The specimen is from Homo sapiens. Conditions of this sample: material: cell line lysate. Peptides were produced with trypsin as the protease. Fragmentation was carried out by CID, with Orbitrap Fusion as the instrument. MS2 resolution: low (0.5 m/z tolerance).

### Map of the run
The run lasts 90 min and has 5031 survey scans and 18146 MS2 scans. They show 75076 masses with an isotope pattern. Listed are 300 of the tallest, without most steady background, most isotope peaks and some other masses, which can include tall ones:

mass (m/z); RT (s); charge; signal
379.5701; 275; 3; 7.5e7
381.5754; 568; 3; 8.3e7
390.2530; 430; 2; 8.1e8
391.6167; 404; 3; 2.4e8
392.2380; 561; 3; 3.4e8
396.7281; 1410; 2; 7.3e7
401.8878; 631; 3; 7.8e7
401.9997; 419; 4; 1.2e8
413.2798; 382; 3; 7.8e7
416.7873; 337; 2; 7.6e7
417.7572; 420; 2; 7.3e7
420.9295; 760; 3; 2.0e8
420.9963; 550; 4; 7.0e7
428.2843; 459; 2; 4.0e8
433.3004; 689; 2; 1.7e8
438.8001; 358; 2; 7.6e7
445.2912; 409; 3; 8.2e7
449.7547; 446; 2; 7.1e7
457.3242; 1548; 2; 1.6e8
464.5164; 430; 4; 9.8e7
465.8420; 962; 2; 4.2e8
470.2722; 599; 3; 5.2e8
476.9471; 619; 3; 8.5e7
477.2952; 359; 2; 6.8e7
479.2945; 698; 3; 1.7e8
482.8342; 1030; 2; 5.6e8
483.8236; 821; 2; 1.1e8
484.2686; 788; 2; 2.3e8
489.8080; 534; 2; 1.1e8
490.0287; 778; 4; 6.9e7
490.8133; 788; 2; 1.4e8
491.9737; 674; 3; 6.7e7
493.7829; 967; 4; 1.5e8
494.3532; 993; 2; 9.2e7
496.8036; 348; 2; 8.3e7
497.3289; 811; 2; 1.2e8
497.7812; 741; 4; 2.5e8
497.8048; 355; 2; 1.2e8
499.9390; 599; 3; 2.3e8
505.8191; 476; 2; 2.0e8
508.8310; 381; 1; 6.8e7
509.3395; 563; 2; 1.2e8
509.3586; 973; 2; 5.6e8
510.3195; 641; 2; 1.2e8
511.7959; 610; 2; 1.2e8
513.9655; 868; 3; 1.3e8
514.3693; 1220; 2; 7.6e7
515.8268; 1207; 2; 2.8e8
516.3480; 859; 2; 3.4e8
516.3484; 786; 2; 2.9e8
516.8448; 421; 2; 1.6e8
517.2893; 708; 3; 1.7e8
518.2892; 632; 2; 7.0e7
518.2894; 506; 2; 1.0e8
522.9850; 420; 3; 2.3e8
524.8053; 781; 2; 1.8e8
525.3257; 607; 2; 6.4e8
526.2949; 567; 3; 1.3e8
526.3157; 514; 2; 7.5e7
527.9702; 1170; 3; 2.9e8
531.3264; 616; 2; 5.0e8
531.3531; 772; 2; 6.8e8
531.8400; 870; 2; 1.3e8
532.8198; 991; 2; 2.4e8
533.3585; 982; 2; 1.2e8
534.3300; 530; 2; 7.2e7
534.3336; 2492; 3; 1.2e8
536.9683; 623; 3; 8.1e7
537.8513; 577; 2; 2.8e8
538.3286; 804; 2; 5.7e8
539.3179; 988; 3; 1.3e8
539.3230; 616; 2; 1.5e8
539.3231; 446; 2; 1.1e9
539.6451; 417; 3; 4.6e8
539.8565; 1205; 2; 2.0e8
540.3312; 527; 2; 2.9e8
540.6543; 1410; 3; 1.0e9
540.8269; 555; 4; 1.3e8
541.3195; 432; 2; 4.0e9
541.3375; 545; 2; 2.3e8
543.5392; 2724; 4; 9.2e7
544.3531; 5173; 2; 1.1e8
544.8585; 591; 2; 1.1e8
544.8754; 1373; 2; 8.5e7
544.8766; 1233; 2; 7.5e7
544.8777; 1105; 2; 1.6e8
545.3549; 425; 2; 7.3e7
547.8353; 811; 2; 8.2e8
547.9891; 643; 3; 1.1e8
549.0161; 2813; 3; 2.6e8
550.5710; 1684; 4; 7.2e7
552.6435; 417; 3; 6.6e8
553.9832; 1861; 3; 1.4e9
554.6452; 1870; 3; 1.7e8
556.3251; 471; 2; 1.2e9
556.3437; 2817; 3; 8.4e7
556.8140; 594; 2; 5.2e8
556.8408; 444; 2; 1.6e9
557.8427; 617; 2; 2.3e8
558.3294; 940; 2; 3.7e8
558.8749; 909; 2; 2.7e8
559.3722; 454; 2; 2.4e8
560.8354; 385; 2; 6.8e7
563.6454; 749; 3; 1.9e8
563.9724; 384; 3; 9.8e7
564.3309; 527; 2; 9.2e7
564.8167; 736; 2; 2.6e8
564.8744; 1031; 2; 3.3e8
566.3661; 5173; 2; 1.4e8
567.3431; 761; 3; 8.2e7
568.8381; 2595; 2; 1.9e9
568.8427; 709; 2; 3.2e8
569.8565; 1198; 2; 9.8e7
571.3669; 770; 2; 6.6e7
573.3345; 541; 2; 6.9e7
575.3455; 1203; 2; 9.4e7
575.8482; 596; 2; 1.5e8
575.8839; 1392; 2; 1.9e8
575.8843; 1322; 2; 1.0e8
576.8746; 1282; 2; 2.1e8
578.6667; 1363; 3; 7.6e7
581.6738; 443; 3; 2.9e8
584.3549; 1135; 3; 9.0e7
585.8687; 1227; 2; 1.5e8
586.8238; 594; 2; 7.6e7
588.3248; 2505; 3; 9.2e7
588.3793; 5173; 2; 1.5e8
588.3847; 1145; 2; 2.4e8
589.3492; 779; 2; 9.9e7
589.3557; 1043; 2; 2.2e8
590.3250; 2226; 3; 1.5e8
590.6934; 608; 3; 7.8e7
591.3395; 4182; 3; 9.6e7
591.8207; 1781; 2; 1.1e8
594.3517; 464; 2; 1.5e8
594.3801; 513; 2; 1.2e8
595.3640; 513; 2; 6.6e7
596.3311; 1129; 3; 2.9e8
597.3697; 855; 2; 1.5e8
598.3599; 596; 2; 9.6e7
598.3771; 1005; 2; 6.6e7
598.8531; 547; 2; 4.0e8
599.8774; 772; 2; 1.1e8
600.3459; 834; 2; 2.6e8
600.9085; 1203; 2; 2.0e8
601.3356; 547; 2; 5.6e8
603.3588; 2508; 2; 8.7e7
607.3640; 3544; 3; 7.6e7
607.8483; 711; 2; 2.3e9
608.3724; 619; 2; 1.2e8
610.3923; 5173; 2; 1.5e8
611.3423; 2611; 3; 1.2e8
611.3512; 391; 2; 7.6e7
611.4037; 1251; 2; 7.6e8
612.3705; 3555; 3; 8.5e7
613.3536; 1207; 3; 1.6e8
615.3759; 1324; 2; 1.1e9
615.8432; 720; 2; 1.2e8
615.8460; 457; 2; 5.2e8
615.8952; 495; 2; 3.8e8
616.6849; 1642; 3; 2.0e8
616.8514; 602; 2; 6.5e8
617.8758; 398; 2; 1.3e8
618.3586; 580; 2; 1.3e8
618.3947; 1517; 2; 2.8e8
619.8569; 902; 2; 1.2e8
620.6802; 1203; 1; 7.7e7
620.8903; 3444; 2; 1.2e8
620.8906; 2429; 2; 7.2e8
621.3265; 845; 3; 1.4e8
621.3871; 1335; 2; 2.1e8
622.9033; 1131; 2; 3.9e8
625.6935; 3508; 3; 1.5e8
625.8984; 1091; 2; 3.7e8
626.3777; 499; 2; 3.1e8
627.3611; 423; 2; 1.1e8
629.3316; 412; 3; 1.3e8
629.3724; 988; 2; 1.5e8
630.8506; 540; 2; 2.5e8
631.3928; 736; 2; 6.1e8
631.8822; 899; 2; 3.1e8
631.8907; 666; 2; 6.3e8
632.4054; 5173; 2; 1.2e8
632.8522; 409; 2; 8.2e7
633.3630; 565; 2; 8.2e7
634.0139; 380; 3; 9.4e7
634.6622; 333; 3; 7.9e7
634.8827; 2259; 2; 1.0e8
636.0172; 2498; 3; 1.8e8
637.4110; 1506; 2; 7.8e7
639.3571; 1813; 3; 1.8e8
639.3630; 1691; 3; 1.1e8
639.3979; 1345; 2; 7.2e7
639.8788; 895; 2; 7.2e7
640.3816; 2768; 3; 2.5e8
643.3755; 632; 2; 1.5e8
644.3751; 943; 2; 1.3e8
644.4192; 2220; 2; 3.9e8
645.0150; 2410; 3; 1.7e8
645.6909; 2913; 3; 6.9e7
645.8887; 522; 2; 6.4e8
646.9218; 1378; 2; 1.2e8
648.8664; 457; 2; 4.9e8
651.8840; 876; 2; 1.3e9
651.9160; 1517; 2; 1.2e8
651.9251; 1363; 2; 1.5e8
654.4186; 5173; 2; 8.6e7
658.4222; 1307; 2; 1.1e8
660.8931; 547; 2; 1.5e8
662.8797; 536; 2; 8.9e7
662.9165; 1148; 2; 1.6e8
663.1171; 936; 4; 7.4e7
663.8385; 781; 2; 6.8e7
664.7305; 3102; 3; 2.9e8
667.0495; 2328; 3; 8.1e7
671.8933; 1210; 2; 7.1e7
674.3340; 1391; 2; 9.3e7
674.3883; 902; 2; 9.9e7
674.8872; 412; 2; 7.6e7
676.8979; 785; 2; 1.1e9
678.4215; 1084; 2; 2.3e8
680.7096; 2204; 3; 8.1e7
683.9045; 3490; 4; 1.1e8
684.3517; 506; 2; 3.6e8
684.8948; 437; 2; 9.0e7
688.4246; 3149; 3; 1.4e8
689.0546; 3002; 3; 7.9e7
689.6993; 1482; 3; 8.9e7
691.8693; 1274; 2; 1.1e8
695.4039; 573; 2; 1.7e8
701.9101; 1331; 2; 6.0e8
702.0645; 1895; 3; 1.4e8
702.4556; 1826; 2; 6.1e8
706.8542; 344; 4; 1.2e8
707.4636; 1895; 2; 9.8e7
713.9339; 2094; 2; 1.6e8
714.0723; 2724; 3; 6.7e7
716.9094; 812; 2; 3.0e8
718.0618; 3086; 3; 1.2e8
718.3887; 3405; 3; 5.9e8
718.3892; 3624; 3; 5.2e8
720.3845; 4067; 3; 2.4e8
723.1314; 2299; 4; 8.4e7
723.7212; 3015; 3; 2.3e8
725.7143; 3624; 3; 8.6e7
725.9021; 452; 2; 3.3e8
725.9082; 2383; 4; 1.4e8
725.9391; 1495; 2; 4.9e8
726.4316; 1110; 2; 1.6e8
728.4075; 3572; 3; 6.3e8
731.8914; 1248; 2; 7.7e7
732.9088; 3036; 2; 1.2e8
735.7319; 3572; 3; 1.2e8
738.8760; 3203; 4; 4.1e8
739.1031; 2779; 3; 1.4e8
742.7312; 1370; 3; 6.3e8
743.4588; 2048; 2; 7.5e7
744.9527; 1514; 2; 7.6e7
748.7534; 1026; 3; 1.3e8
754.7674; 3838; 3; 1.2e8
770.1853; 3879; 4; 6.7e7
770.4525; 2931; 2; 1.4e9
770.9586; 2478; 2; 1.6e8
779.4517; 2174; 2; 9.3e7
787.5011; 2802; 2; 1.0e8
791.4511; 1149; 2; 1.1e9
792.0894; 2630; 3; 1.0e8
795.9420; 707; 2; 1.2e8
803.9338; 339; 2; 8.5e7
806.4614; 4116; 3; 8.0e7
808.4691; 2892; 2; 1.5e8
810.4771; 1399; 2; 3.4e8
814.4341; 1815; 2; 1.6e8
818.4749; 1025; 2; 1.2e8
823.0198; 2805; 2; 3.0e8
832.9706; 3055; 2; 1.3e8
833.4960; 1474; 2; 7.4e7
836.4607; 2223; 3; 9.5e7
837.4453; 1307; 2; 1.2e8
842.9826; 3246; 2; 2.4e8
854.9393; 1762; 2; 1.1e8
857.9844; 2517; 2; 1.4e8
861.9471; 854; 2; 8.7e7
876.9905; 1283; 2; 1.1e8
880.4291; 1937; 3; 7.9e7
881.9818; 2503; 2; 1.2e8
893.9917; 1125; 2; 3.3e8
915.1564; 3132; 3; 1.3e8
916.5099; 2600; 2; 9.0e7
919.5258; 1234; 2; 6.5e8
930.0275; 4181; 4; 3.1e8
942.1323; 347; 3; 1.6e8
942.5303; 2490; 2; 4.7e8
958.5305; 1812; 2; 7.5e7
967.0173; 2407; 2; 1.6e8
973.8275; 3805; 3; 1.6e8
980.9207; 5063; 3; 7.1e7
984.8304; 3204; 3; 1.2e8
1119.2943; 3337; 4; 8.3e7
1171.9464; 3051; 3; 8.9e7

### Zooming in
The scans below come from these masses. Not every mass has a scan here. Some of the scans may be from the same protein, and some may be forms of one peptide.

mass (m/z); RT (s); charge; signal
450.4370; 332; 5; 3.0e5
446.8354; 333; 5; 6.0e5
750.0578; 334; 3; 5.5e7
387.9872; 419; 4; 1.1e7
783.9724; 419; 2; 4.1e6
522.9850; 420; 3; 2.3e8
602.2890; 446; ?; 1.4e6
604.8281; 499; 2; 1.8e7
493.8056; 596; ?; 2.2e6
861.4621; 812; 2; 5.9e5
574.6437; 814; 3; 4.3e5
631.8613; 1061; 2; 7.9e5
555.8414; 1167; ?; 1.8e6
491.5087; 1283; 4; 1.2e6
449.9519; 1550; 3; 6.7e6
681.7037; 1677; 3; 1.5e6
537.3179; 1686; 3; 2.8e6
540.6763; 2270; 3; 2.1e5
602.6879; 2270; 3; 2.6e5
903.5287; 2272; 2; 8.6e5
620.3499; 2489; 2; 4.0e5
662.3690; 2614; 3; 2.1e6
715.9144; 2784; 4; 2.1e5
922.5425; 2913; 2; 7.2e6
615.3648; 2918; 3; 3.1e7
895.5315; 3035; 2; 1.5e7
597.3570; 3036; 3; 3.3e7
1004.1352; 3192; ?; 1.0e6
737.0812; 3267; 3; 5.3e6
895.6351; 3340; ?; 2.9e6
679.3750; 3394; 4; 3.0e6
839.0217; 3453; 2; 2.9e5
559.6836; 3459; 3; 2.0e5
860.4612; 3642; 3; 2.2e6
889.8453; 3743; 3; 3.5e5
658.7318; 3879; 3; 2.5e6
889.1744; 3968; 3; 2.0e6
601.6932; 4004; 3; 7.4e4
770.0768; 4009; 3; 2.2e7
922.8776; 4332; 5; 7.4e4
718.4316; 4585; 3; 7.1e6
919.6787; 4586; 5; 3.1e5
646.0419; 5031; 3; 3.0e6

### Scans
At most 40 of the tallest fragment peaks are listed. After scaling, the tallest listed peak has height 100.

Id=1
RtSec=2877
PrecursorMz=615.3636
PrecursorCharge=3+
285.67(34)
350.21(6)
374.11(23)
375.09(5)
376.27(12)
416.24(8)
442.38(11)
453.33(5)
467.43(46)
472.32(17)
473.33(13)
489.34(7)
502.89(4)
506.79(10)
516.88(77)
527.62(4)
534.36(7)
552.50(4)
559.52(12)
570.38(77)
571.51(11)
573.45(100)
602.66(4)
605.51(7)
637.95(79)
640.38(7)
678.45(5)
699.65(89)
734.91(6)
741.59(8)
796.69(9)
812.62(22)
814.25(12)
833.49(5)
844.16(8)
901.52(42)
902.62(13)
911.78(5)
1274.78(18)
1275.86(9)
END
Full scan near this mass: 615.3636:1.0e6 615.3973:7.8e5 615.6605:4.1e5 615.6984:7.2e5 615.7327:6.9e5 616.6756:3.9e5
Ion assignments: y1 = 376.27, y2 = 473.33, y3 = 570.38, y3^2+ = 285.67, y4 = 699.65, y4^2+ = 350.21, y6^2+ = 472.32, b4 = 640.38, b5 = 741.59, b6 = 901.52, b8^2+ = 573.45, b9 = 1274.78, b9^2+ = 637.95, b11^2+ = 734.91, b6-H2O^2+ = 442.38, y3 M+1 = 571.51, b6 M+1 = 902.62, b9 M+1 = 1275.86
Best match: (+229.16)-IAILTC(+57.02)PFEPPK(+229.16)
Probability: 0.99

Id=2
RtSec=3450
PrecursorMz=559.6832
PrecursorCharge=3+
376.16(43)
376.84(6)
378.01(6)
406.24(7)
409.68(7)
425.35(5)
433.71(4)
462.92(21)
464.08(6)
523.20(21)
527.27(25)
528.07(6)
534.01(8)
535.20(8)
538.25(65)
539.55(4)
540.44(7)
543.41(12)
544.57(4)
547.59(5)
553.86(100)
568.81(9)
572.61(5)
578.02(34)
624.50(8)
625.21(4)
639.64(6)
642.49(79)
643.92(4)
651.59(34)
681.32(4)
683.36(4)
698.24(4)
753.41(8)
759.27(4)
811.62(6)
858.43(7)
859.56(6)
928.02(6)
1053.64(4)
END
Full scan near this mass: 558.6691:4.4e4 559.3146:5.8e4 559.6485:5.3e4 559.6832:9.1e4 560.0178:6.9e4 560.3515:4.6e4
Ion assignments: y1 = 376.16, y2 = 523.20, y3 = 624.50, y4 = 753.41, y5^2+ = 433.71, y9^2+ = 639.64, b5 = 698.24, b6 = 811.62, b6^2+ = 406.24, b7^2+ = 462.92, b8 = 1053.64, b8^2+ = 527.27, b9^2+ = 578.02, b10^2+ = 651.59, b9-H2O^2+ = 568.81, b10-H2O^2+ = 642.49, prec-H2O^3+ = 553.86
Best match: (+229.16)-LGANILLETFK(+229.16)
Probability: 0.99

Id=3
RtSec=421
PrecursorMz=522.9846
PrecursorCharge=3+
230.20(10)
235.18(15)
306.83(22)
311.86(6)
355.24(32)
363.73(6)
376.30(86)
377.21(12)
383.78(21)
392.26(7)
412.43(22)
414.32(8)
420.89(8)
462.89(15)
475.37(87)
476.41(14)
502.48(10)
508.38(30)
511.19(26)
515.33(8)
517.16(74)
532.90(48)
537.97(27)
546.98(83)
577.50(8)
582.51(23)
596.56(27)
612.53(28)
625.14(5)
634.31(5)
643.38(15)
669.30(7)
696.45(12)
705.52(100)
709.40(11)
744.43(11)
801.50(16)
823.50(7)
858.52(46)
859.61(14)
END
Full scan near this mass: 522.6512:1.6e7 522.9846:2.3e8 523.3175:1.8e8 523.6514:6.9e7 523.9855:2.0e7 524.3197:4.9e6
Ion assignments: y1 = 376.30, y2 = 475.37, y3 = 612.53, y3^2+ = 306.83, y4 = 709.40, y4^2+ = 355.24, y5^2+ = 383.78, y6 = 823.50, y6^2+ = 412.43, y7^2+ = 462.89, y9^2+ = 577.50, y10^2+ = 634.31, b2 = 414.32, b3 = 515.33, b4 = 643.38, b5 = 744.43, b6 = 801.50, b7 = 858.52, b9^2+ = 546.98, b10^2+ = 596.56, y10-H2O^2+ = 625.14, b5-H2O^2+ = 363.73, b6-H2O^2+ = 392.26, b7-H2O^2+ = 420.89, b9-H2O^2+ = 537.97, prec-H2O^3+ = 517.16, y1 M+1 = 377.21, y2 M+1 = 476.41, b7 M+1 = 859.61
Best match: (+229.16)-ALTQTGGPHVK(+229.16)
Probability: 0.99

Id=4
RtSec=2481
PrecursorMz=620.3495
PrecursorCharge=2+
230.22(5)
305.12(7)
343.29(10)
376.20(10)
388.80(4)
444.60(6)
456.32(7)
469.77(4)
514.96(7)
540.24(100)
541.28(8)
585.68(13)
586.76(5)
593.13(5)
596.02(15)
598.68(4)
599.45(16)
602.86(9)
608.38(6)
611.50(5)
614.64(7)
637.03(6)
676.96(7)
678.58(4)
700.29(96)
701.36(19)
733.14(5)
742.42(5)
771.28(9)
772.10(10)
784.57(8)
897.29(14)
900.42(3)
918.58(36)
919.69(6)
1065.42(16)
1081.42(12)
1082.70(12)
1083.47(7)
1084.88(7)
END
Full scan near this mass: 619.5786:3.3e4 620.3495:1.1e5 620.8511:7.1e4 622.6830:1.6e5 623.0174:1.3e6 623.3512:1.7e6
Ion assignments: y4 = 540.24, y6 = 784.57, y7 = 897.29, b1 = 343.29, b2 = 456.32, b4 = 700.29, b5 = 771.28, b6 = 918.58, b7 = 1065.42, y2-NH3 = 305.12, b6-H2O = 900.42, prec-H2O^2+ = 611.50, y4 M+1 = 541.28, b4 M+1 = 701.36, b6 M+1 = 919.69
Best match: (+229.16)-LLEDAFFR
Probability: 0.99

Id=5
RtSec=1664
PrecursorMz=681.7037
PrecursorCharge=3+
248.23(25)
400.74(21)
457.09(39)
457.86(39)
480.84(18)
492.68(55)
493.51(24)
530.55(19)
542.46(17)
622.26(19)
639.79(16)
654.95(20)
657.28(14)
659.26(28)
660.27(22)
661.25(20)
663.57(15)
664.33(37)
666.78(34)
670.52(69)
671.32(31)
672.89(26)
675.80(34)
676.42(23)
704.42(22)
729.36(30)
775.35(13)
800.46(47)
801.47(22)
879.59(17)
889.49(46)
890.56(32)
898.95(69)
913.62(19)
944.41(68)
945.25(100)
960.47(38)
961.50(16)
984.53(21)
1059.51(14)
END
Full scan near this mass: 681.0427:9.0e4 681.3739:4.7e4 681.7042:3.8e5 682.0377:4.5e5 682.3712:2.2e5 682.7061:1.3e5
Ion assignments: none
Best match: unidentified

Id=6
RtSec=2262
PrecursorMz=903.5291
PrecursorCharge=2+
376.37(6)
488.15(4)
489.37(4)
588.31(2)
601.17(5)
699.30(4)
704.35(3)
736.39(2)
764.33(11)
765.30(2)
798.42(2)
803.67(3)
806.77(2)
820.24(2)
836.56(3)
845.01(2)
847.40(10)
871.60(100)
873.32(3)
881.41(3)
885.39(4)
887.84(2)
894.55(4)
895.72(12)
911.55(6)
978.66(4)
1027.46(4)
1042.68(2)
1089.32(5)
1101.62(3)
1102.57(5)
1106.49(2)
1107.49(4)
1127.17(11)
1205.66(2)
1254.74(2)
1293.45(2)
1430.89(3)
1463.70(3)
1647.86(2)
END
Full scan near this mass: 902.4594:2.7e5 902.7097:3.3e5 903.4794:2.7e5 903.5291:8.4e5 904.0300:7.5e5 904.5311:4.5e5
Ion assignments: y1 = 376.37, y3 = 588.31, y5 = 798.42, y6 = 895.72, y7 = 1042.68, y8 = 1205.66, b2 = 488.15, b4 = 764.33, b5 = 911.55, a4 = 736.39, b4 M+1 = 765.30
Best match: (+229.16)-EELYM(+15.99)PPLVIK(+229.16)
Probability: 0.99

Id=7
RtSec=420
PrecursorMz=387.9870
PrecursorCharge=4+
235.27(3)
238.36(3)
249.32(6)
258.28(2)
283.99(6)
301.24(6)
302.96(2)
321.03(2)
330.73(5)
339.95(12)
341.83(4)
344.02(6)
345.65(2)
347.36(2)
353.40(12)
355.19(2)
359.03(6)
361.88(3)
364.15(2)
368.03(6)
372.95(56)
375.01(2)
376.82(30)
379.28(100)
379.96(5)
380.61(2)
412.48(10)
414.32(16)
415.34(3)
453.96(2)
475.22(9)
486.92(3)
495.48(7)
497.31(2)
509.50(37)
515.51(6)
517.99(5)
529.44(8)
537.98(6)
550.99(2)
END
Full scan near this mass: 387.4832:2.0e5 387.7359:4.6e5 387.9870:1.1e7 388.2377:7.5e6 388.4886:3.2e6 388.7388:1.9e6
Compared with scan 3, this peptide measures about 18.01 Da lighter. Shared peaks include that scan's b2, b3, y2 and y6^2+.
Ion assignments: y2 = 475.22, y6^2+ = 412.48, y8^2+ = 517.99, y9^3+ = 379.28, b1 = 301.24, b2 = 414.32, b3 = 515.51, b2 M+1 = 415.34
Best match: (+229.16)-ALTQT(-18.01)GGPHVK(+229.16)
Probability: 0.75
Other contenders: (+229.16)-ALT(-18.01)QTGGPHVK(+229.16) (prob. 0.10)

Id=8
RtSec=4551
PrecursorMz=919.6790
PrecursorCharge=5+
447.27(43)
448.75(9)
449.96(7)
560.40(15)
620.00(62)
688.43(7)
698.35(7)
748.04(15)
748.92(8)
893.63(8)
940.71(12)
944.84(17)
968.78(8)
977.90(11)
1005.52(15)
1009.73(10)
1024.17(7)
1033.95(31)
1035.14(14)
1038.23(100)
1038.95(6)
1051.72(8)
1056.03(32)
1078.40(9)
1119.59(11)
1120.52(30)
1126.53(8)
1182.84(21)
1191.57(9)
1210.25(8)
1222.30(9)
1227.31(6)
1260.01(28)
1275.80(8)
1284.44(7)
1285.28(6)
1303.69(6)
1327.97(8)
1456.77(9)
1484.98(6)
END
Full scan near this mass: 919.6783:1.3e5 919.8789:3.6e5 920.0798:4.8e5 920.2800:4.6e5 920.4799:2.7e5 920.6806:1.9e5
Ion assignments: y2 = 447.27, y3 = 560.40, y4 = 688.43, y25^3+ = 1005.52, y29^3+ = 1119.59, b4 = 698.35, b7 = 968.78, b10^2+ = 620.00, b13^2+ = 748.04
Best match: (+229.16)-QNLLQAAGNVGQASGELLQQIGESDTDPHFQDALMQLAK(+229.16)
Probability: 0.60

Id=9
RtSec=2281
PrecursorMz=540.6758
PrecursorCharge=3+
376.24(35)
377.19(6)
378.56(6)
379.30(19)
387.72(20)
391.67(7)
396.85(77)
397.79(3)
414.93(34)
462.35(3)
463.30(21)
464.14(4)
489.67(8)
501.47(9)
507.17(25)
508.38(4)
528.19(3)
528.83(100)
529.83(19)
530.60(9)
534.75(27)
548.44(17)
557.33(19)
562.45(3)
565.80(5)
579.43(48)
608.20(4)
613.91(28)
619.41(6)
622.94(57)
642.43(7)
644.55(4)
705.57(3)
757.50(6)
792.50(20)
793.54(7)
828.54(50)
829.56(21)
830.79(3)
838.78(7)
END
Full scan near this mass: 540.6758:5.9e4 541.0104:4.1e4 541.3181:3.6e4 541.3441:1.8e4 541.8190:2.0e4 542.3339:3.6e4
Ion assignments: y1 = 376.24, y2 = 463.30, y3 = 562.45, y4 = 619.41, y5^2+ = 391.67, y7^2+ = 489.67, b4 = 642.43, b7^2+ = 501.47, b9^2+ = 579.43, b10^2+ = 622.94, b10-H2O^2+ = 613.91, prec-H2O^3+ = 534.75, y1 M+1 = 377.19, y2 M+1 = 464.14
Best match: (+229.16)-SVLIPVYGVSK(+229.16)
Probability: 0.99

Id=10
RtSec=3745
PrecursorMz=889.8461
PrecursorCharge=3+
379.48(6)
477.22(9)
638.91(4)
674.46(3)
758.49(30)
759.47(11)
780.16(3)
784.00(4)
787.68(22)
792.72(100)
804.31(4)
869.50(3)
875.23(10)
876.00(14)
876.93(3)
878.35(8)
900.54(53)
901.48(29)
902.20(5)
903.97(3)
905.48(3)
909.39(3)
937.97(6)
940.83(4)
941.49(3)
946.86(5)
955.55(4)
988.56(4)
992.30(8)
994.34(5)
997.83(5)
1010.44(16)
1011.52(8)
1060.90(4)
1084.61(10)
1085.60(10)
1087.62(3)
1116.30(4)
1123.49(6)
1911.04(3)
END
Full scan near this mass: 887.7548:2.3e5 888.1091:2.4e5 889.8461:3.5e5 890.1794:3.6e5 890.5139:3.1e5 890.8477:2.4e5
Ion assignments: y2 = 477.22, y5 = 758.49, y7 = 988.56, y9^2+ = 638.91, y12^2+ = 792.72, y15^2+ = 940.83, b4 = 674.46, b5 = 787.68, b6 = 900.54, b8 = 1084.61, b15^2+ = 955.55, b17^2+ = 1060.90, y6-H2O = 869.50, y5 M+1 = 759.47, b6 M+1 = 901.48
Best match: (+229.16)-LSPFLIPSPPIC(+57.02)QTEPLATK(+229.16)
Probability: 0.99

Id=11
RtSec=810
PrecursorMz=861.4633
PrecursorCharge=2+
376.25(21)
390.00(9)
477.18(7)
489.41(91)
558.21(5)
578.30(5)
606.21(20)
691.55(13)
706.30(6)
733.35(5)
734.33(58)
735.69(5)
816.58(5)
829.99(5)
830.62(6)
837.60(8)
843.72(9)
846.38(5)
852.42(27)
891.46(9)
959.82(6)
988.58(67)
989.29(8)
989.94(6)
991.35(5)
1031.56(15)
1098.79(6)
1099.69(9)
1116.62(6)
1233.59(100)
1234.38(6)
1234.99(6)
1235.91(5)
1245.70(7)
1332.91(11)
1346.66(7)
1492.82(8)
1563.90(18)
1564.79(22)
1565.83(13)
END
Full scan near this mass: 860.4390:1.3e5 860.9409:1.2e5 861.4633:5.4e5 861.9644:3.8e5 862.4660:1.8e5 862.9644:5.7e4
Ion assignments: y1 = 376.25, y2 = 489.41, y4 = 691.55, y6 = 891.46, y7 = 988.58, y8 = 1116.62, y9 = 1245.70, y10 = 1332.91, b2 = 477.18, b3 = 606.21, b4 = 734.33, b7 = 1031.56, b9 = 1233.59, b10 = 1346.66, y8-H2O = 1098.79, y8-NH3 = 1099.69, a3 = 578.30, a4 = 706.30, prec-H2O^2+ = 852.42
Best match: (+229.16)-C(+57.02)SEQPSISDIK(+229.16)
Probability: 0.99

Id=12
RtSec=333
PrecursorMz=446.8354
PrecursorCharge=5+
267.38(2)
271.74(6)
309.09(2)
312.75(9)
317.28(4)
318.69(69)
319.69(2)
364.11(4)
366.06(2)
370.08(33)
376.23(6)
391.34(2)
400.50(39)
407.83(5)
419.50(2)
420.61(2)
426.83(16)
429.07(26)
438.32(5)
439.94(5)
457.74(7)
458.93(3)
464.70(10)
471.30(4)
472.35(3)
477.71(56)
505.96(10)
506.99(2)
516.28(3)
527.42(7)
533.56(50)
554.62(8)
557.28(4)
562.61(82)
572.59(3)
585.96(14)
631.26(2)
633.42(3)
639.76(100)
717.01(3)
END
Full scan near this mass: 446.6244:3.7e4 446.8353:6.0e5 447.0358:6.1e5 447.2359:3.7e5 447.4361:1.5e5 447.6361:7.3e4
Ion assignments: none
Best match: no confident match

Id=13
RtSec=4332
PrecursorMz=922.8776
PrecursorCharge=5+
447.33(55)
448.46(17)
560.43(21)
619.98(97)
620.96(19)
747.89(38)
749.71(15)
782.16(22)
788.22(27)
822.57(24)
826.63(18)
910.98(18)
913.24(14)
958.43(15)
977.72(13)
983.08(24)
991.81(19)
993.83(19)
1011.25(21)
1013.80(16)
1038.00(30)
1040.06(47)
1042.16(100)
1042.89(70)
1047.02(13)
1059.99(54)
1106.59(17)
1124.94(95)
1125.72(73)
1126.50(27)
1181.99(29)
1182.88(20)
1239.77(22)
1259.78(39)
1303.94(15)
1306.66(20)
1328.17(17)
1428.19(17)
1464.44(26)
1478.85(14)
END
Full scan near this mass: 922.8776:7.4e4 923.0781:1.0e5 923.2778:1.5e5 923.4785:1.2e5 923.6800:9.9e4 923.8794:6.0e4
Ion assignments: y2 = 447.33, y3 = 560.43, y12^2+ = 822.57, y22^3+ = 910.98, y24^3+ = 991.81, b5 = 826.63, b10^2+ = 619.98, b13^2+ = 747.89, b21^2+ = 1181.99, y29^3+ or y18^2+ = 1124.94, y2 M+1 = 448.46
Best match: (+229.16)-QNLLQAAGNVGQASGELLQQIGESDTDPHFQDALM(+15.99)QLAK(+229.16)
Probability: 0.60

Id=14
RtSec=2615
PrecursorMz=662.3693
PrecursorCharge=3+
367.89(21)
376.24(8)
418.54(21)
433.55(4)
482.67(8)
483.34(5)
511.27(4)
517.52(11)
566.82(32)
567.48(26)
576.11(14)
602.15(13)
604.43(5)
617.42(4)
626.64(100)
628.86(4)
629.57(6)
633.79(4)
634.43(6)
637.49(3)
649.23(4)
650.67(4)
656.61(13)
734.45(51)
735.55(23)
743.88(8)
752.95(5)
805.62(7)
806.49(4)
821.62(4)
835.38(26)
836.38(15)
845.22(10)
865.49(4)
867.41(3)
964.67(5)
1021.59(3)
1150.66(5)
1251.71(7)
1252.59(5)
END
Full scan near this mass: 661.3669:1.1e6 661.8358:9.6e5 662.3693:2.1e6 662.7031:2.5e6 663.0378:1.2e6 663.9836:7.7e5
Ion assignments: y1 = 376.24, y3 = 637.49, y4 = 734.45, y4^2+ = 367.89, y5 = 835.38, y5^2+ = 418.54, y7 = 1021.59, y7^2+ = 511.27, b6 = 865.49, b7^2+ = 482.67, b9 = 1150.66, b9^2+ = 576.11, b10 = 1251.71, b10^2+ = 626.64, b4-H2O = 604.43, b8-H2O^2+ = 517.52, b9-H2O^2+ = 566.82, b10-H2O^2+ = 617.42, prec-H2O^3+ = 656.61, y4 M+1 = 735.55, y5 M+1 = 836.38, b10 M+1 = 1252.59
Best match: (+229.16)-FSSAGWVSVTPNFK(+229.16)
Probability: 0.90

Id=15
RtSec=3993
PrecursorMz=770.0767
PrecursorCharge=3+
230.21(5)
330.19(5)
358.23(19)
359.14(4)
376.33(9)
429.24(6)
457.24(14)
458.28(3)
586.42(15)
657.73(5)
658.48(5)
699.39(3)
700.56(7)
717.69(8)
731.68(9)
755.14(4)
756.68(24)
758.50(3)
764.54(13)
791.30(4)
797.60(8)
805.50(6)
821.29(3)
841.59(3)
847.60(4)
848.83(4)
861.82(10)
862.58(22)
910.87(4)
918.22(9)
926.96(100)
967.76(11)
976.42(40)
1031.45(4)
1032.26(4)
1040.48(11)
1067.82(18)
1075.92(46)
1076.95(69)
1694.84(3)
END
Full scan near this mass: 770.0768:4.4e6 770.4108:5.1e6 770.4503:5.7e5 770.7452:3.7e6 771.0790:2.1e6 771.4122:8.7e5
Ion assignments: none
Best match: unassigned

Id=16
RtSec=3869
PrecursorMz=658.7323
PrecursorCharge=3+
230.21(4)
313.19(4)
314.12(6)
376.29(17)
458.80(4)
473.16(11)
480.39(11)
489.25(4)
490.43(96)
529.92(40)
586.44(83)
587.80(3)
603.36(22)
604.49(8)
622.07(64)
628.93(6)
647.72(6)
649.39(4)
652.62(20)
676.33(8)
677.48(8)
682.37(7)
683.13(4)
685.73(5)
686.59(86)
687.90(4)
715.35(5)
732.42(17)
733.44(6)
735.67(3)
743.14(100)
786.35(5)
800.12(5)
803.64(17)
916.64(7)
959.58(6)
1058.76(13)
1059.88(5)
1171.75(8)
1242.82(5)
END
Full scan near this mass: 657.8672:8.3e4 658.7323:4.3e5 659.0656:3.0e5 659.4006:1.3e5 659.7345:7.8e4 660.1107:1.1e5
Ion assignments: y1 = 376.29, y2 = 490.43, y3 = 603.36, y4 = 732.42, y5 = 803.64, y6 = 916.64, y6^2+ = 458.80, b6 = 959.58, b6^2+ = 480.39, b7 = 1058.76, b7^2+ = 529.92, b8 = 1171.75, b9 = 1242.82, b9^2+ = 622.07, b11^2+ = 743.14, b12^2+ = 800.12, y2-NH3 = 473.16, b8^2+ or b3-H2O = 586.44, y4 M+1 = 733.44, b7 M+1 = 1059.88
Best match: (+229.16)-NIFLNQVLAEINK(+229.16)
Probability: 0.99

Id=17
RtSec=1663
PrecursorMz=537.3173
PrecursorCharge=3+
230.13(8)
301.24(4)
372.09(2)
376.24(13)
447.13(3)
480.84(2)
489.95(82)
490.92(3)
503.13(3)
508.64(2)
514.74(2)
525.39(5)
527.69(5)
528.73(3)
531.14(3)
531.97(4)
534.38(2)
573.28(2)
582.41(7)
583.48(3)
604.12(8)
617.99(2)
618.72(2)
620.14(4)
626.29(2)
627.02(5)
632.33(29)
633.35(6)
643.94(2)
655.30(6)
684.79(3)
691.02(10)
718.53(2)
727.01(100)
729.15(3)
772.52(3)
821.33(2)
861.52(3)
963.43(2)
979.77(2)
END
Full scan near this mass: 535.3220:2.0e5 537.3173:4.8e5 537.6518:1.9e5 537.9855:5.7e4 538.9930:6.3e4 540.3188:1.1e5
Ion assignments: none
Best match: none found

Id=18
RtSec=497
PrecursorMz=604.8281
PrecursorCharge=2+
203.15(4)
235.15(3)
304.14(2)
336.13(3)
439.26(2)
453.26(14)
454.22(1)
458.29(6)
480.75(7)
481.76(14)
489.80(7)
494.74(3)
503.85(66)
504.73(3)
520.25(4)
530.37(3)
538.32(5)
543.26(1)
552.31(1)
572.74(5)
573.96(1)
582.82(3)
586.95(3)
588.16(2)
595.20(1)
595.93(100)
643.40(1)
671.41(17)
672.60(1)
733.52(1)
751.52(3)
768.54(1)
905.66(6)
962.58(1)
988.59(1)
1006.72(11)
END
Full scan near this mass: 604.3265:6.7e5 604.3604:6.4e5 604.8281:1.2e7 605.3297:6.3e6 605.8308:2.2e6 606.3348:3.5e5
Ion assignments: y2 = 203.15, y3 = 304.14, y5 = 538.32, b2 = 458.29, b4 = 671.41, b5 = 768.54, b6 = 905.66, b6^2+ = 453.26, b7 = 1006.72, b7^2+ = 503.85, y5-H2O = 520.25, prec-H2O^2+ = 595.93, b4 M+1 = 672.60
Best match: (+229.16)-LDNVPHTPS
Probability: 0.99

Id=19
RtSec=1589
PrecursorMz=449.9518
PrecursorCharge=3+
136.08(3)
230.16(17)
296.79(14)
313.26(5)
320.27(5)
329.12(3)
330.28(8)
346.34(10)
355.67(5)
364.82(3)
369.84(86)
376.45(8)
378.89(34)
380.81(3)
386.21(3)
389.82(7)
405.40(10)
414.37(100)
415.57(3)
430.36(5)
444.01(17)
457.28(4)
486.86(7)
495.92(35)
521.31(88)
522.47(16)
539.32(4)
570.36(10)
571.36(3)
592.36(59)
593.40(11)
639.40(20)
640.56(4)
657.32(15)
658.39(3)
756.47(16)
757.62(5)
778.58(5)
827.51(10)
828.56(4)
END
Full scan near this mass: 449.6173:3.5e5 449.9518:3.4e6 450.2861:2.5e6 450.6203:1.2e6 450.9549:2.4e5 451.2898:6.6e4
Ion assignments: y1 = 376.45, y5 = 756.47, y5^2+ = 378.89, y7^2+ = 495.92, b3 = 592.36, b3^2+ = 296.79, b6^2+ = 430.36, b5-H2O^2+ = 364.82, y4^2+ or a1 = 330.28, b3 M+1 = 593.40, y5 M+1 = 757.62
Best match: (+229.16)-QSFPGILK(+229.16)
Probability: 0.90

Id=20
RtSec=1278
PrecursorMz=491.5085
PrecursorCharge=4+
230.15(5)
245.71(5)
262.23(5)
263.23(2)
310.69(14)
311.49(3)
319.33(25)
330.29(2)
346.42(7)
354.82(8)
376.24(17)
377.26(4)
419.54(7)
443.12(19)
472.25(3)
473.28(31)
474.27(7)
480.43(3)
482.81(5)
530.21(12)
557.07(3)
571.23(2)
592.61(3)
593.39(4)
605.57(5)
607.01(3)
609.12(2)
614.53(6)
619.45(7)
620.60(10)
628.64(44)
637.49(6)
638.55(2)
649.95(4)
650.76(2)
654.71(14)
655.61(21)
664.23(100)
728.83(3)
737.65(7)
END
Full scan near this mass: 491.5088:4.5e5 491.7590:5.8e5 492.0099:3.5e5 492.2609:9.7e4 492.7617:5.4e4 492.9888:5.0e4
Ion assignments: y1 = 376.24, y8^2+ = 628.64, b4^2+ = 354.82, b9^2+ = 655.61, b3-H2O = 593.39
Best match: (+229.16)-FFSPETLEEDYK(+229.16)
Probability: 0.90

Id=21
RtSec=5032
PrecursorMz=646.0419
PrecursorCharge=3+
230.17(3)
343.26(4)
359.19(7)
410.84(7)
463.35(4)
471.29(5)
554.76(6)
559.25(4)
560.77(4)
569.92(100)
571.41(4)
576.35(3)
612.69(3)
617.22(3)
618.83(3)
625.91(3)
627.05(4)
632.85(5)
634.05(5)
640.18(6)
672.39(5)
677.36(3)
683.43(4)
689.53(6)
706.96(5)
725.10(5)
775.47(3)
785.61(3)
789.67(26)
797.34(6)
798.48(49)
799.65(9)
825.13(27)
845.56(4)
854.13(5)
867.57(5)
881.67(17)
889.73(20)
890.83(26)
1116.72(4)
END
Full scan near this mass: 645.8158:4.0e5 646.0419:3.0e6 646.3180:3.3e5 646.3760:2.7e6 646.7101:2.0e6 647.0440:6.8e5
Ion assignments: y3 = 359.19, y5 = 559.25, y6 = 672.39, y10 = 1116.72, y14^2+ = 797.34, b1 = 343.26, b2 = 471.29, b4 = 683.43, b8^2+ = 576.35, b9^2+ = 632.85, b10^2+ = 689.53, b12^2+ = 789.67, b13^2+ = 825.13, b14^2+ = 881.67
Best match: (+229.16)-IQVIDISMILAEAIR, carrying a sodium ion in place of a proton (+21.982 Da) at an undetermined site
Probability: 0.90

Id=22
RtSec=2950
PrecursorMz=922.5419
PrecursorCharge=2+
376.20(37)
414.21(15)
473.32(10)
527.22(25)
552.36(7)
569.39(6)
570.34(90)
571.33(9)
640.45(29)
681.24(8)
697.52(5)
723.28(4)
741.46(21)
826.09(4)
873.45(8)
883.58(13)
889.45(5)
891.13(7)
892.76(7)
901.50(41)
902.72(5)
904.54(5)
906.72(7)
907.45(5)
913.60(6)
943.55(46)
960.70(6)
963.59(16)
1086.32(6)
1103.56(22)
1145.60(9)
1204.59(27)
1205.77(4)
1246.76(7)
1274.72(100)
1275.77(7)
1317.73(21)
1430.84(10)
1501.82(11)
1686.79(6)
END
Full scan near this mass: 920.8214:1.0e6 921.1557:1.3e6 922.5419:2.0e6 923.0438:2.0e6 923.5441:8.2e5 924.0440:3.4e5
Same neutral mass as scan 1, at another charge. Shared peaks include scan 1's b4, b5, b6, b9, y1, y2 and y3.
Ion assignments: y1 = 376.20, y2 = 473.32, y3 = 570.34, y6 = 943.55, y7 = 1103.56, y8 = 1204.59, y9 = 1317.73, y10 = 1430.84, y11 = 1501.82, b2 = 414.21, b3 = 527.22, b4 = 640.45, b5 = 741.46, b6 = 901.50, b8 = 1145.60, b9 = 1274.72, y4-H2O = 681.24, b6-H2O = 883.58, a6 = 873.45, a9 = 1246.76, prec-H2O^2+ = 913.60, y3 M+1 = 571.33, y8 M+1 = 1205.77, b9 M+1 = 1275.77
Best match: (+229.16)-IAILTC(+57.02)PFEPPK(+229.16)
Probability: 0.99

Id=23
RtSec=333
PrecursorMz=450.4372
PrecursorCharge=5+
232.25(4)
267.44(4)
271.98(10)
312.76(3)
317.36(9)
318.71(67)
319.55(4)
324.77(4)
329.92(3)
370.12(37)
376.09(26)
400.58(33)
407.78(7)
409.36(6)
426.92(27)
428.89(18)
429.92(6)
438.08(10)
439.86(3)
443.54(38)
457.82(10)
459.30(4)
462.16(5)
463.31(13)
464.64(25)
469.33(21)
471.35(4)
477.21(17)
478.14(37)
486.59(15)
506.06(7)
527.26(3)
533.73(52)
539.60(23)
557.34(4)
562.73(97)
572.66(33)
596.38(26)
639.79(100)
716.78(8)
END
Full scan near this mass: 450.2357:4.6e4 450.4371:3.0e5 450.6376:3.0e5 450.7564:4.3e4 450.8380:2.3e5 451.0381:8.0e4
Ion assignments: y1 = 376.09, y2 = 463.31, y2^2+ = 232.25, y6^2+ = 409.36, y7^2+ = 438.08, y8^2+ = 486.59, y13^3+ = 464.64, y15^3+ = 539.60, b4^2+ = 317.36, b9^2+ = 562.73, b11^2+ = 639.79, b13^2+ = 716.78
Best match: (+229.16)-ATC(+57.02)APQHGAPGPGPADASK(+229.16)
Probability: 0.99

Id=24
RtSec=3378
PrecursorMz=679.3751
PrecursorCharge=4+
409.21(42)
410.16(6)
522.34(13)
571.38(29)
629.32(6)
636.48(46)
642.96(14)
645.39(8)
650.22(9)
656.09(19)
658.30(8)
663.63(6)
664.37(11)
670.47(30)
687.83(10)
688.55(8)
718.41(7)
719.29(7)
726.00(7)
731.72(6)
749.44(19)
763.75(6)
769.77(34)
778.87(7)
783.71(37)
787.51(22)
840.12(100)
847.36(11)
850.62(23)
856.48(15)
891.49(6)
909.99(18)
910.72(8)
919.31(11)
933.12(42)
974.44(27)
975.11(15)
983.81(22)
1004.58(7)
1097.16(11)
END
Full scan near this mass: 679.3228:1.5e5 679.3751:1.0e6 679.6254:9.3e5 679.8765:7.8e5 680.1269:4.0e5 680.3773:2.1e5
Ion assignments: y3 = 409.21, y4 = 522.34, y5 = 636.48, y6 = 749.44, y7 = 850.62, y11^2+ = 688.55, y13^2+ = 787.51, b4 = 629.32, b6 = 891.49, b7 = 1004.58, b10^2+ = 670.47, b12^2+ = 783.71, b13^2+ = 840.12, b14^2+ = 933.12, b15^2+ = 983.81, b17^2+ = 1097.16, b15-H2O^2+ = 974.44, b8^2+ or y14^3+ = 571.38, y3 M+1 = 410.16
Best match: (+229.16)-GGWVYVLHPTPELWTLNLPHR
Probability: 0.99

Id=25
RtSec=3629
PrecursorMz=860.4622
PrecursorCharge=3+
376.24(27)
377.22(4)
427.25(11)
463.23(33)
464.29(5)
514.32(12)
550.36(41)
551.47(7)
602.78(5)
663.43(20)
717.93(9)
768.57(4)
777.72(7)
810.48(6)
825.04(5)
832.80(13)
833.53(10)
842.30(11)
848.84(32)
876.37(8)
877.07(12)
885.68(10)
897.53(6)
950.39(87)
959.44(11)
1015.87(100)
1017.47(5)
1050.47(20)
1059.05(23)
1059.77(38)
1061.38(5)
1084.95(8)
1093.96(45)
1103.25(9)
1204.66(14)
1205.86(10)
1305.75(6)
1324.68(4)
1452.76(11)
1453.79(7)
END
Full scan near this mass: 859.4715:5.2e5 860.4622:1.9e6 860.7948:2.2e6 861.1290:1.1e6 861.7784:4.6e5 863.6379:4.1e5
Ion assignments: y1 = 376.24, y2 = 463.23, y3 = 550.36, y4 = 663.43, y5 = 810.48, y6 = 897.53, y17^2+ = 1093.96, b8 = 1204.66, b8^2+ = 602.78, b9 = 1305.75, b10 = 1452.76, b11^2+ = 777.72, b12^2+ = 842.30, b13^2+ = 885.68, b15^2+ = 1015.87, b16^2+ = 1059.05, b10-H2O^2+ = 717.93, b11-H2O^2+ = 768.57, b12-H2O^2+ = 832.80, b13-H2O^2+ = 876.37, b14^2+ or b6-H2O = 959.44, y1 M+1 = 377.22, y2 M+1 = 464.29, y3 M+1 = 551.47, b10 M+1 = 1453.79
Best match: (+229.16)-YIENLDNITFTESFLSSK(+229.16)
Probability: 0.99

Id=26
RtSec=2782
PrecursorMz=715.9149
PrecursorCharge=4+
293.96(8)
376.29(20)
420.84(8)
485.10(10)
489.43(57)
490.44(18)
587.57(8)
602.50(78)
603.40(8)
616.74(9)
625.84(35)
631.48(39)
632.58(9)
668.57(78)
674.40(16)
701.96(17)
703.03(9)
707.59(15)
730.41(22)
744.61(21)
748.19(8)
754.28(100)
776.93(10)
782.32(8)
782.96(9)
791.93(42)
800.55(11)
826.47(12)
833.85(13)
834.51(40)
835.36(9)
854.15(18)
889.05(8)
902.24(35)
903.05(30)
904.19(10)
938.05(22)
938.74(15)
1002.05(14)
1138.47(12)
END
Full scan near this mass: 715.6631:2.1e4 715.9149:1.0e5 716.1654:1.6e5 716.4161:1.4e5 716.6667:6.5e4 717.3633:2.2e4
Ion assignments: y1 = 376.29, y2 = 489.43, y3 = 602.50, y4 = 730.41, y11^2+ = 800.55, b1 = 587.57, b6^2+ = 631.48, b9^2+ = 833.85, b10^2+ = 902.24, b11^2+ = 938.05, b11^3+ = 625.84, b12^2+ = 1002.05, b12^3+ = 668.57, y5-H2O^2+ = 420.84, y2 M+1 = 490.44, y3 M+1 = 603.40
Best match: (+229.16)-K(+229.16)PLYWDLYEHAQQQLLK(+229.16)
Probability: 0.99

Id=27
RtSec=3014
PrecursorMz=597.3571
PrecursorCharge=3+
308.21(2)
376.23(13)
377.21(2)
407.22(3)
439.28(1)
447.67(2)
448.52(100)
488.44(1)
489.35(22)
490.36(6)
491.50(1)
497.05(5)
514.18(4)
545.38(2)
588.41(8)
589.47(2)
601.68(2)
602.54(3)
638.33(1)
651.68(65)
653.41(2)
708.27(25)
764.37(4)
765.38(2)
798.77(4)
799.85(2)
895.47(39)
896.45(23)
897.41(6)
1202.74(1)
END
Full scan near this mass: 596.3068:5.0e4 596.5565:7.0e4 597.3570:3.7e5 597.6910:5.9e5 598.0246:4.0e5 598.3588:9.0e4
Against scan 6, the neutral mass is about 15.99 Da lighter. The peaks in common include scan 6's b4, y1 and y3. Moved by the same mass: scan 6's b5 to 895.47.
Ion assignments: y1 = 376.23, y2 = 489.35, y3 = 588.41, y7^2+ = 514.18, b4 = 764.37, b5 = 895.47, b6^2+ = 497.05, b10^2+ = 708.27, y6^2+ or b5^2+ = 448.52, b9^2+ or y9^2+ = 651.68, y1 M+1 = 377.21, y2 M+1 = 490.36, y3 M+1 = 589.47, b4 M+1 = 765.38, b5 M+1 = 896.45
Best match: (+229.16)-EELYMPPLVIK(+229.16)
Probability: 0.99

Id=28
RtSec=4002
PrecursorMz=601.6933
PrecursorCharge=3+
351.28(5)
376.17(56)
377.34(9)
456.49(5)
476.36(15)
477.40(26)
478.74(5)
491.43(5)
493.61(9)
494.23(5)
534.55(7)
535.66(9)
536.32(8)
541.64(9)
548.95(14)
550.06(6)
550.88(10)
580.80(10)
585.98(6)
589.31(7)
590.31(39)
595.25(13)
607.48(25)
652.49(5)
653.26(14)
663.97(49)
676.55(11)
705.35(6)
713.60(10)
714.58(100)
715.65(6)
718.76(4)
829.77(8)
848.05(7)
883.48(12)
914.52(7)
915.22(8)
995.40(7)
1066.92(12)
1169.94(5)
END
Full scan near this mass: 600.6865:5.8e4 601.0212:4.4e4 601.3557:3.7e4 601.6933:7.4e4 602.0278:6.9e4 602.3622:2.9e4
Ion assignments: y1 = 376.17, y2 = 477.40, y3 = 590.31, b6 = 914.52, b7^2+ = 550.88, b8^2+ = 607.48, b9^2+ = 663.97, b10^2+ = 714.58, b7-H2O^2+ = 541.64, b10-H2O^2+ = 705.35, y1 M+1 = 377.34
Best match: (+229.16)-VLEEVDWLITK(+229.16)
Probability: 0.90

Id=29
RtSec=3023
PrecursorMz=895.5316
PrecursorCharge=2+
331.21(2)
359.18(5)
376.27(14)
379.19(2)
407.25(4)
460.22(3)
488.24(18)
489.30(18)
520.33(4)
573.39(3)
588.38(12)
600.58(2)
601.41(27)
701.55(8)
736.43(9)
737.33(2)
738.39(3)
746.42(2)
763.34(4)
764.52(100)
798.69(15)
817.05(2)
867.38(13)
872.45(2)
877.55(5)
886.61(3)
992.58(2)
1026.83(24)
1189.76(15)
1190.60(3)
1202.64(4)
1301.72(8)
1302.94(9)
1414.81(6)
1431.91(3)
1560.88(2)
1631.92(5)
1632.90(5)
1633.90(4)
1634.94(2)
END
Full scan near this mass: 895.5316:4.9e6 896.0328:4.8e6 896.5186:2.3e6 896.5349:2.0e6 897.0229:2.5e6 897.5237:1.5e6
The same neutral mass as scan 27, in a different charge state and at about the same time. Shared peaks include that scan's b4, y1, y2 and y3.
Ion assignments: y1 = 376.27, y2 = 489.30, y3 = 588.38, y4 = 701.55, y5 = 798.69, y7 = 1026.83, y8 = 1189.76, y9 = 1302.94, y10 = 1431.91, b1 = 359.18, b2 = 488.24, b3 = 601.41, b4 = 764.52, b6 = 992.58, b8 = 1202.64, b9 = 1301.72, b4-H2O = 746.42, a1 = 331.21, a2 = 460.22, a3 = 573.39, a4 = 736.43, a5 = 867.38, prec-H2O^2+ = 886.61, y8 M+1 = 1190.60
Best match: (+229.16)-EELYMPPLVIK(+229.16)
Probability: 0.99

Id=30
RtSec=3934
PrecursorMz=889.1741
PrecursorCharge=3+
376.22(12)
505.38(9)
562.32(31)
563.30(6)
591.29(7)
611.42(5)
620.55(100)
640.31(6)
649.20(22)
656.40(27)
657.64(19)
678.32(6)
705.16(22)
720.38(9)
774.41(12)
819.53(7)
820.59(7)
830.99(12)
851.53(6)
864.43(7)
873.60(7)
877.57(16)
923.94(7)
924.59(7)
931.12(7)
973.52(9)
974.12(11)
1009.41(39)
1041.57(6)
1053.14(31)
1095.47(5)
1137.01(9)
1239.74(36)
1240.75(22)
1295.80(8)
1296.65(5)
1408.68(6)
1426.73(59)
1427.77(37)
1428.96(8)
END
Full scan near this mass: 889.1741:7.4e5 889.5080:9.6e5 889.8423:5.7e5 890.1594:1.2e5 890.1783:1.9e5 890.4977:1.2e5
Ion assignments: y1 = 376.22, y2 = 505.38, y3 = 562.32, y4 = 649.20, y5 = 720.38, y6 = 819.53, y10 = 1239.74, y10^2+ = 620.55, b4 = 656.40, b11 = 1426.73, b15^2+ = 923.94, b16^2+ = 973.52, b17^2+ = 1009.41, y10-H2O^2+ = 611.42, b11-H2O = 1408.68, b20-H2O^2+ or b20-NH3^2+ = 1137.01, y3 M+1 = 563.30, y10 M+1 = 1240.75, b11 M+1 = 1427.77
Best match: (+229.16)-ISLLPNDEDSLPPLLVASGEK(+229.16)
Probability: 0.90

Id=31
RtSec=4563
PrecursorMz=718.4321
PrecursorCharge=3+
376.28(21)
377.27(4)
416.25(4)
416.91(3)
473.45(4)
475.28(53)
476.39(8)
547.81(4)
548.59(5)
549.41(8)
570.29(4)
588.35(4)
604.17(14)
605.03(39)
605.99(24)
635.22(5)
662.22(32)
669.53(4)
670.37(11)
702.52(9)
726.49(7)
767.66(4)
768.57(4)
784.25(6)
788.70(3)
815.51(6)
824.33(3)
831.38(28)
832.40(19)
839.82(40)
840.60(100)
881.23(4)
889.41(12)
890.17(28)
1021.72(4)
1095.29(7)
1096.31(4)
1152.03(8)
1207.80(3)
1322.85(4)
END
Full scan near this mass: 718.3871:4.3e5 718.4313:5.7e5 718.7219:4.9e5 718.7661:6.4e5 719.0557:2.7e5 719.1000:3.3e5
Ion assignments: y1 = 376.28, y2 = 475.28, y3 = 588.35, y4 = 702.52, y5 = 815.51, b8^2+ = 547.81, b9^2+ = 604.17, b10^2+ = 670.37, b11^2+ = 726.49, b13^2+ = 839.82, b14^2+ = 889.41, y3-H2O = 570.29, b13-H2O^2+ or b13-NH3^2+ = 831.38, y1 M+1 = 377.27, y2 M+1 = 476.39
Best match: (+229.16)-TPVENPLNIMLNIVK(+229.16)
Probability: 0.90

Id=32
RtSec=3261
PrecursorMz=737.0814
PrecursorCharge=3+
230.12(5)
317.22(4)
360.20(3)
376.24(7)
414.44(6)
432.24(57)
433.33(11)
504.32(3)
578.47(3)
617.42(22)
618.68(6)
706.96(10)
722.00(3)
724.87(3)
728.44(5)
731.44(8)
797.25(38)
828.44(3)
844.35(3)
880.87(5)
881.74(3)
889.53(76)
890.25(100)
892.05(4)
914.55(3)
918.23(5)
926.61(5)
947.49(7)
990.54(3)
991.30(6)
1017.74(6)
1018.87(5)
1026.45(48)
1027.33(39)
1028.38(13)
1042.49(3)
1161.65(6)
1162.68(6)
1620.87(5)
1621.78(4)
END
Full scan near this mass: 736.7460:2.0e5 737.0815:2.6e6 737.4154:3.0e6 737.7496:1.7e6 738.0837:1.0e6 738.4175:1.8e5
Ion assignments: y1 = 376.24, y2 = 504.32, y3 = 617.42, y5 = 914.55, y6 = 1042.49, y7^2+ = 578.47, y13^2+ = 889.53, y14^2+ = 947.49, b1 = 317.22, b2 = 432.24, b6 = 828.44, b11^2+ = 728.44, b13-H2O^2+ = 844.35, b12^2+ or y11^2+ = 797.25, prec-H2O^3+ = 731.44, b2 M+1 = 433.33
Best match: (+229.16)-SDPSIVLLLQC(+57.02)DIQK(+229.16) and a sodium ion in place of a proton (+21.982 Da), position not fixed by the fragments
Probability: 0.90

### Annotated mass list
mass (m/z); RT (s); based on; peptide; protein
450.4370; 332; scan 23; (+229.16)-ATC(+57.02)APQHGAPGPGPADASK(+229.16); FLNA
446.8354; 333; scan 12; unassigned; -
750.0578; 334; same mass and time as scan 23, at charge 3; (+229.16)-ATC(+57.02)APQHGAPGPGPADASK(+229.16); FLNA
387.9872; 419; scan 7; (+229.16)-ALTQT(-18.01)GGPHVK(+229.16) (site uncertain); FLNA
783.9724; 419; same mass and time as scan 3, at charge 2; (+229.16)-ALTQTGGPHVK(+229.16); FLNA
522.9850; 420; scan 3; (+229.16)-ALTQTGGPHVK(+229.16); FLNA
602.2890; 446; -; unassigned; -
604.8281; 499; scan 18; (+229.16)-LDNVPHTPS; NAP1L4
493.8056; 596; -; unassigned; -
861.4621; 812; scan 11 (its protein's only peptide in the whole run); (+229.16)-C(+57.02)SEQPSISDIK(+229.16); HLTF (rests on one peptide)
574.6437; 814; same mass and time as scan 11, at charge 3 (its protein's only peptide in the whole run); (+229.16)-C(+57.02)SEQPSISDIK(+229.16); HLTF (rests on one peptide)
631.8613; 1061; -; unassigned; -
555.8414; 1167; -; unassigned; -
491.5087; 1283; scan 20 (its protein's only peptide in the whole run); (+229.16)-FFSPETLEEDYK(+229.16); DNAH6 (rests on one peptide)
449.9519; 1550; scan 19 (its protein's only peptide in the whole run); (+229.16)-QSFPGILK(+229.16); N4BP2 (rests on one peptide)
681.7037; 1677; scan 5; unassigned; -
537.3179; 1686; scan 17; unassigned; -
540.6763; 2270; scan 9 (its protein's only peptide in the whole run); (+229.16)-SVLIPVYGVSK(+229.16); RHOBTB3 (rests on one peptide)
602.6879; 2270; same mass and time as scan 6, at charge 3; (+229.16)-EELYM(+15.99)PPLVIK(+229.16); MYOF
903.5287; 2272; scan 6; (+229.16)-EELYM(+15.99)PPLVIK(+229.16); MYOF
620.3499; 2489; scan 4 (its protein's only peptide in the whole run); (+229.16)-LLEDAFFR; DHX34 (rests on one peptide)
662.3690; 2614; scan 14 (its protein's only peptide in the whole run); (+229.16)-FSSAGWVSVTPNFK(+229.16); NOA1 (rests on one peptide)
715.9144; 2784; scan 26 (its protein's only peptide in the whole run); (+229.16)-K(+229.16)PLYWDLYEHAQQQLLK(+229.16); DOK1 (rests on one peptide)
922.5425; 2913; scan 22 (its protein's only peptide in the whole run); (+229.16)-IAILTC(+57.02)PFEPPK(+229.16); CCT5 (rests on one peptide)
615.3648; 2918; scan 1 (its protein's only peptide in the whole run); (+229.16)-IAILTC(+57.02)PFEPPK(+229.16); CCT5 (rests on one peptide)
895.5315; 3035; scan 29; (+229.16)-EELYMPPLVIK(+229.16); MYOF
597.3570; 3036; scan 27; (+229.16)-EELYMPPLVIK(+229.16); MYOF
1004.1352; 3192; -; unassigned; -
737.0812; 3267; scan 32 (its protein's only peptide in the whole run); (+229.16)-SDPSIVLLLQC(+57.02)DIQK(+229.16) + a sodium ion in place of a proton (+21.982 Da) (site open); VSNL1 (rests on one peptide)
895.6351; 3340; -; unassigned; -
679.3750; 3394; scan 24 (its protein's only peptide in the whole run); (+229.16)-GGWVYVLHPTPELWTLNLPHR; TRMT61A (rests on one peptide)
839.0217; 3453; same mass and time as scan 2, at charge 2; (+229.16)-LGANILLETFK(+229.16); FANCI
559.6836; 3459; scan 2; (+229.16)-LGANILLETFK(+229.16); FANCI
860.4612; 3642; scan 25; (+229.16)-YIENLDNITFTESFLSSK(+229.16); ZFYVE16
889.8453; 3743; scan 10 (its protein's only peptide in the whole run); (+229.16)-LSPFLIPSPPIC(+57.02)QTEPLATK(+229.16); TET2 (rests on one peptide)
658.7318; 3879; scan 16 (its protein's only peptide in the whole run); (+229.16)-NIFLNQVLAEINK(+229.16); EXOC4 (rests on one peptide)
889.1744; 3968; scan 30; (+229.16)-ISLLPNDEDSLPPLLVASGEK(+229.16); ZFYVE16
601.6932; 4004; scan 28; (+229.16)-VLEEVDWLITK(+229.16); FANCI
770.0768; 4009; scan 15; unassigned; -
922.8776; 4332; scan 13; (+229.16)-QNLLQAAGNVGQASGELLQQIGESDTDPHFQDALM(+15.99)QLAK(+229.16) (uncertain); TLN1, if the peptide is right
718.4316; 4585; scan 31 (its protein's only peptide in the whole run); (+229.16)-TPVENPLNIMLNIVK(+229.16); PCF11 (rests on one peptide)
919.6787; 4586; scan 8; (+229.16)-QNLLQAAGNVGQASGELLQQIGESDTDPHFQDALMQLAK(+229.16) (uncertain); TLN1, if the peptide is right
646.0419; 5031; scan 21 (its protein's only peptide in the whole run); (+229.16)-IQVIDISMILAEAIR + a sodium ion in place of a proton (+21.982 Da) (site open); PRPS1 (or a close relative) (rests on one peptide)

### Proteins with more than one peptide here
- Scans 2 and 28: 2 peptides of Fanconi anemia group I protein (FANCI, Q9NVI1). These scans cover residues 421-431 and 1095-1105 of its 1328 residues.
- Scans 3, 7 and 23: 2 peptides of Filamin-A (FLNA, P21333). These scans cover residues 1284-1294 and 2541-2559 of its 2647 residues.
- Scans 25 and 30: 2 peptides of Zinc finger FYVE domain-containing protein 16 (ZFYVE16, Q7Z3T8). These scans cover residues 1012-1032 and 1130-1147 of its 1539 residues.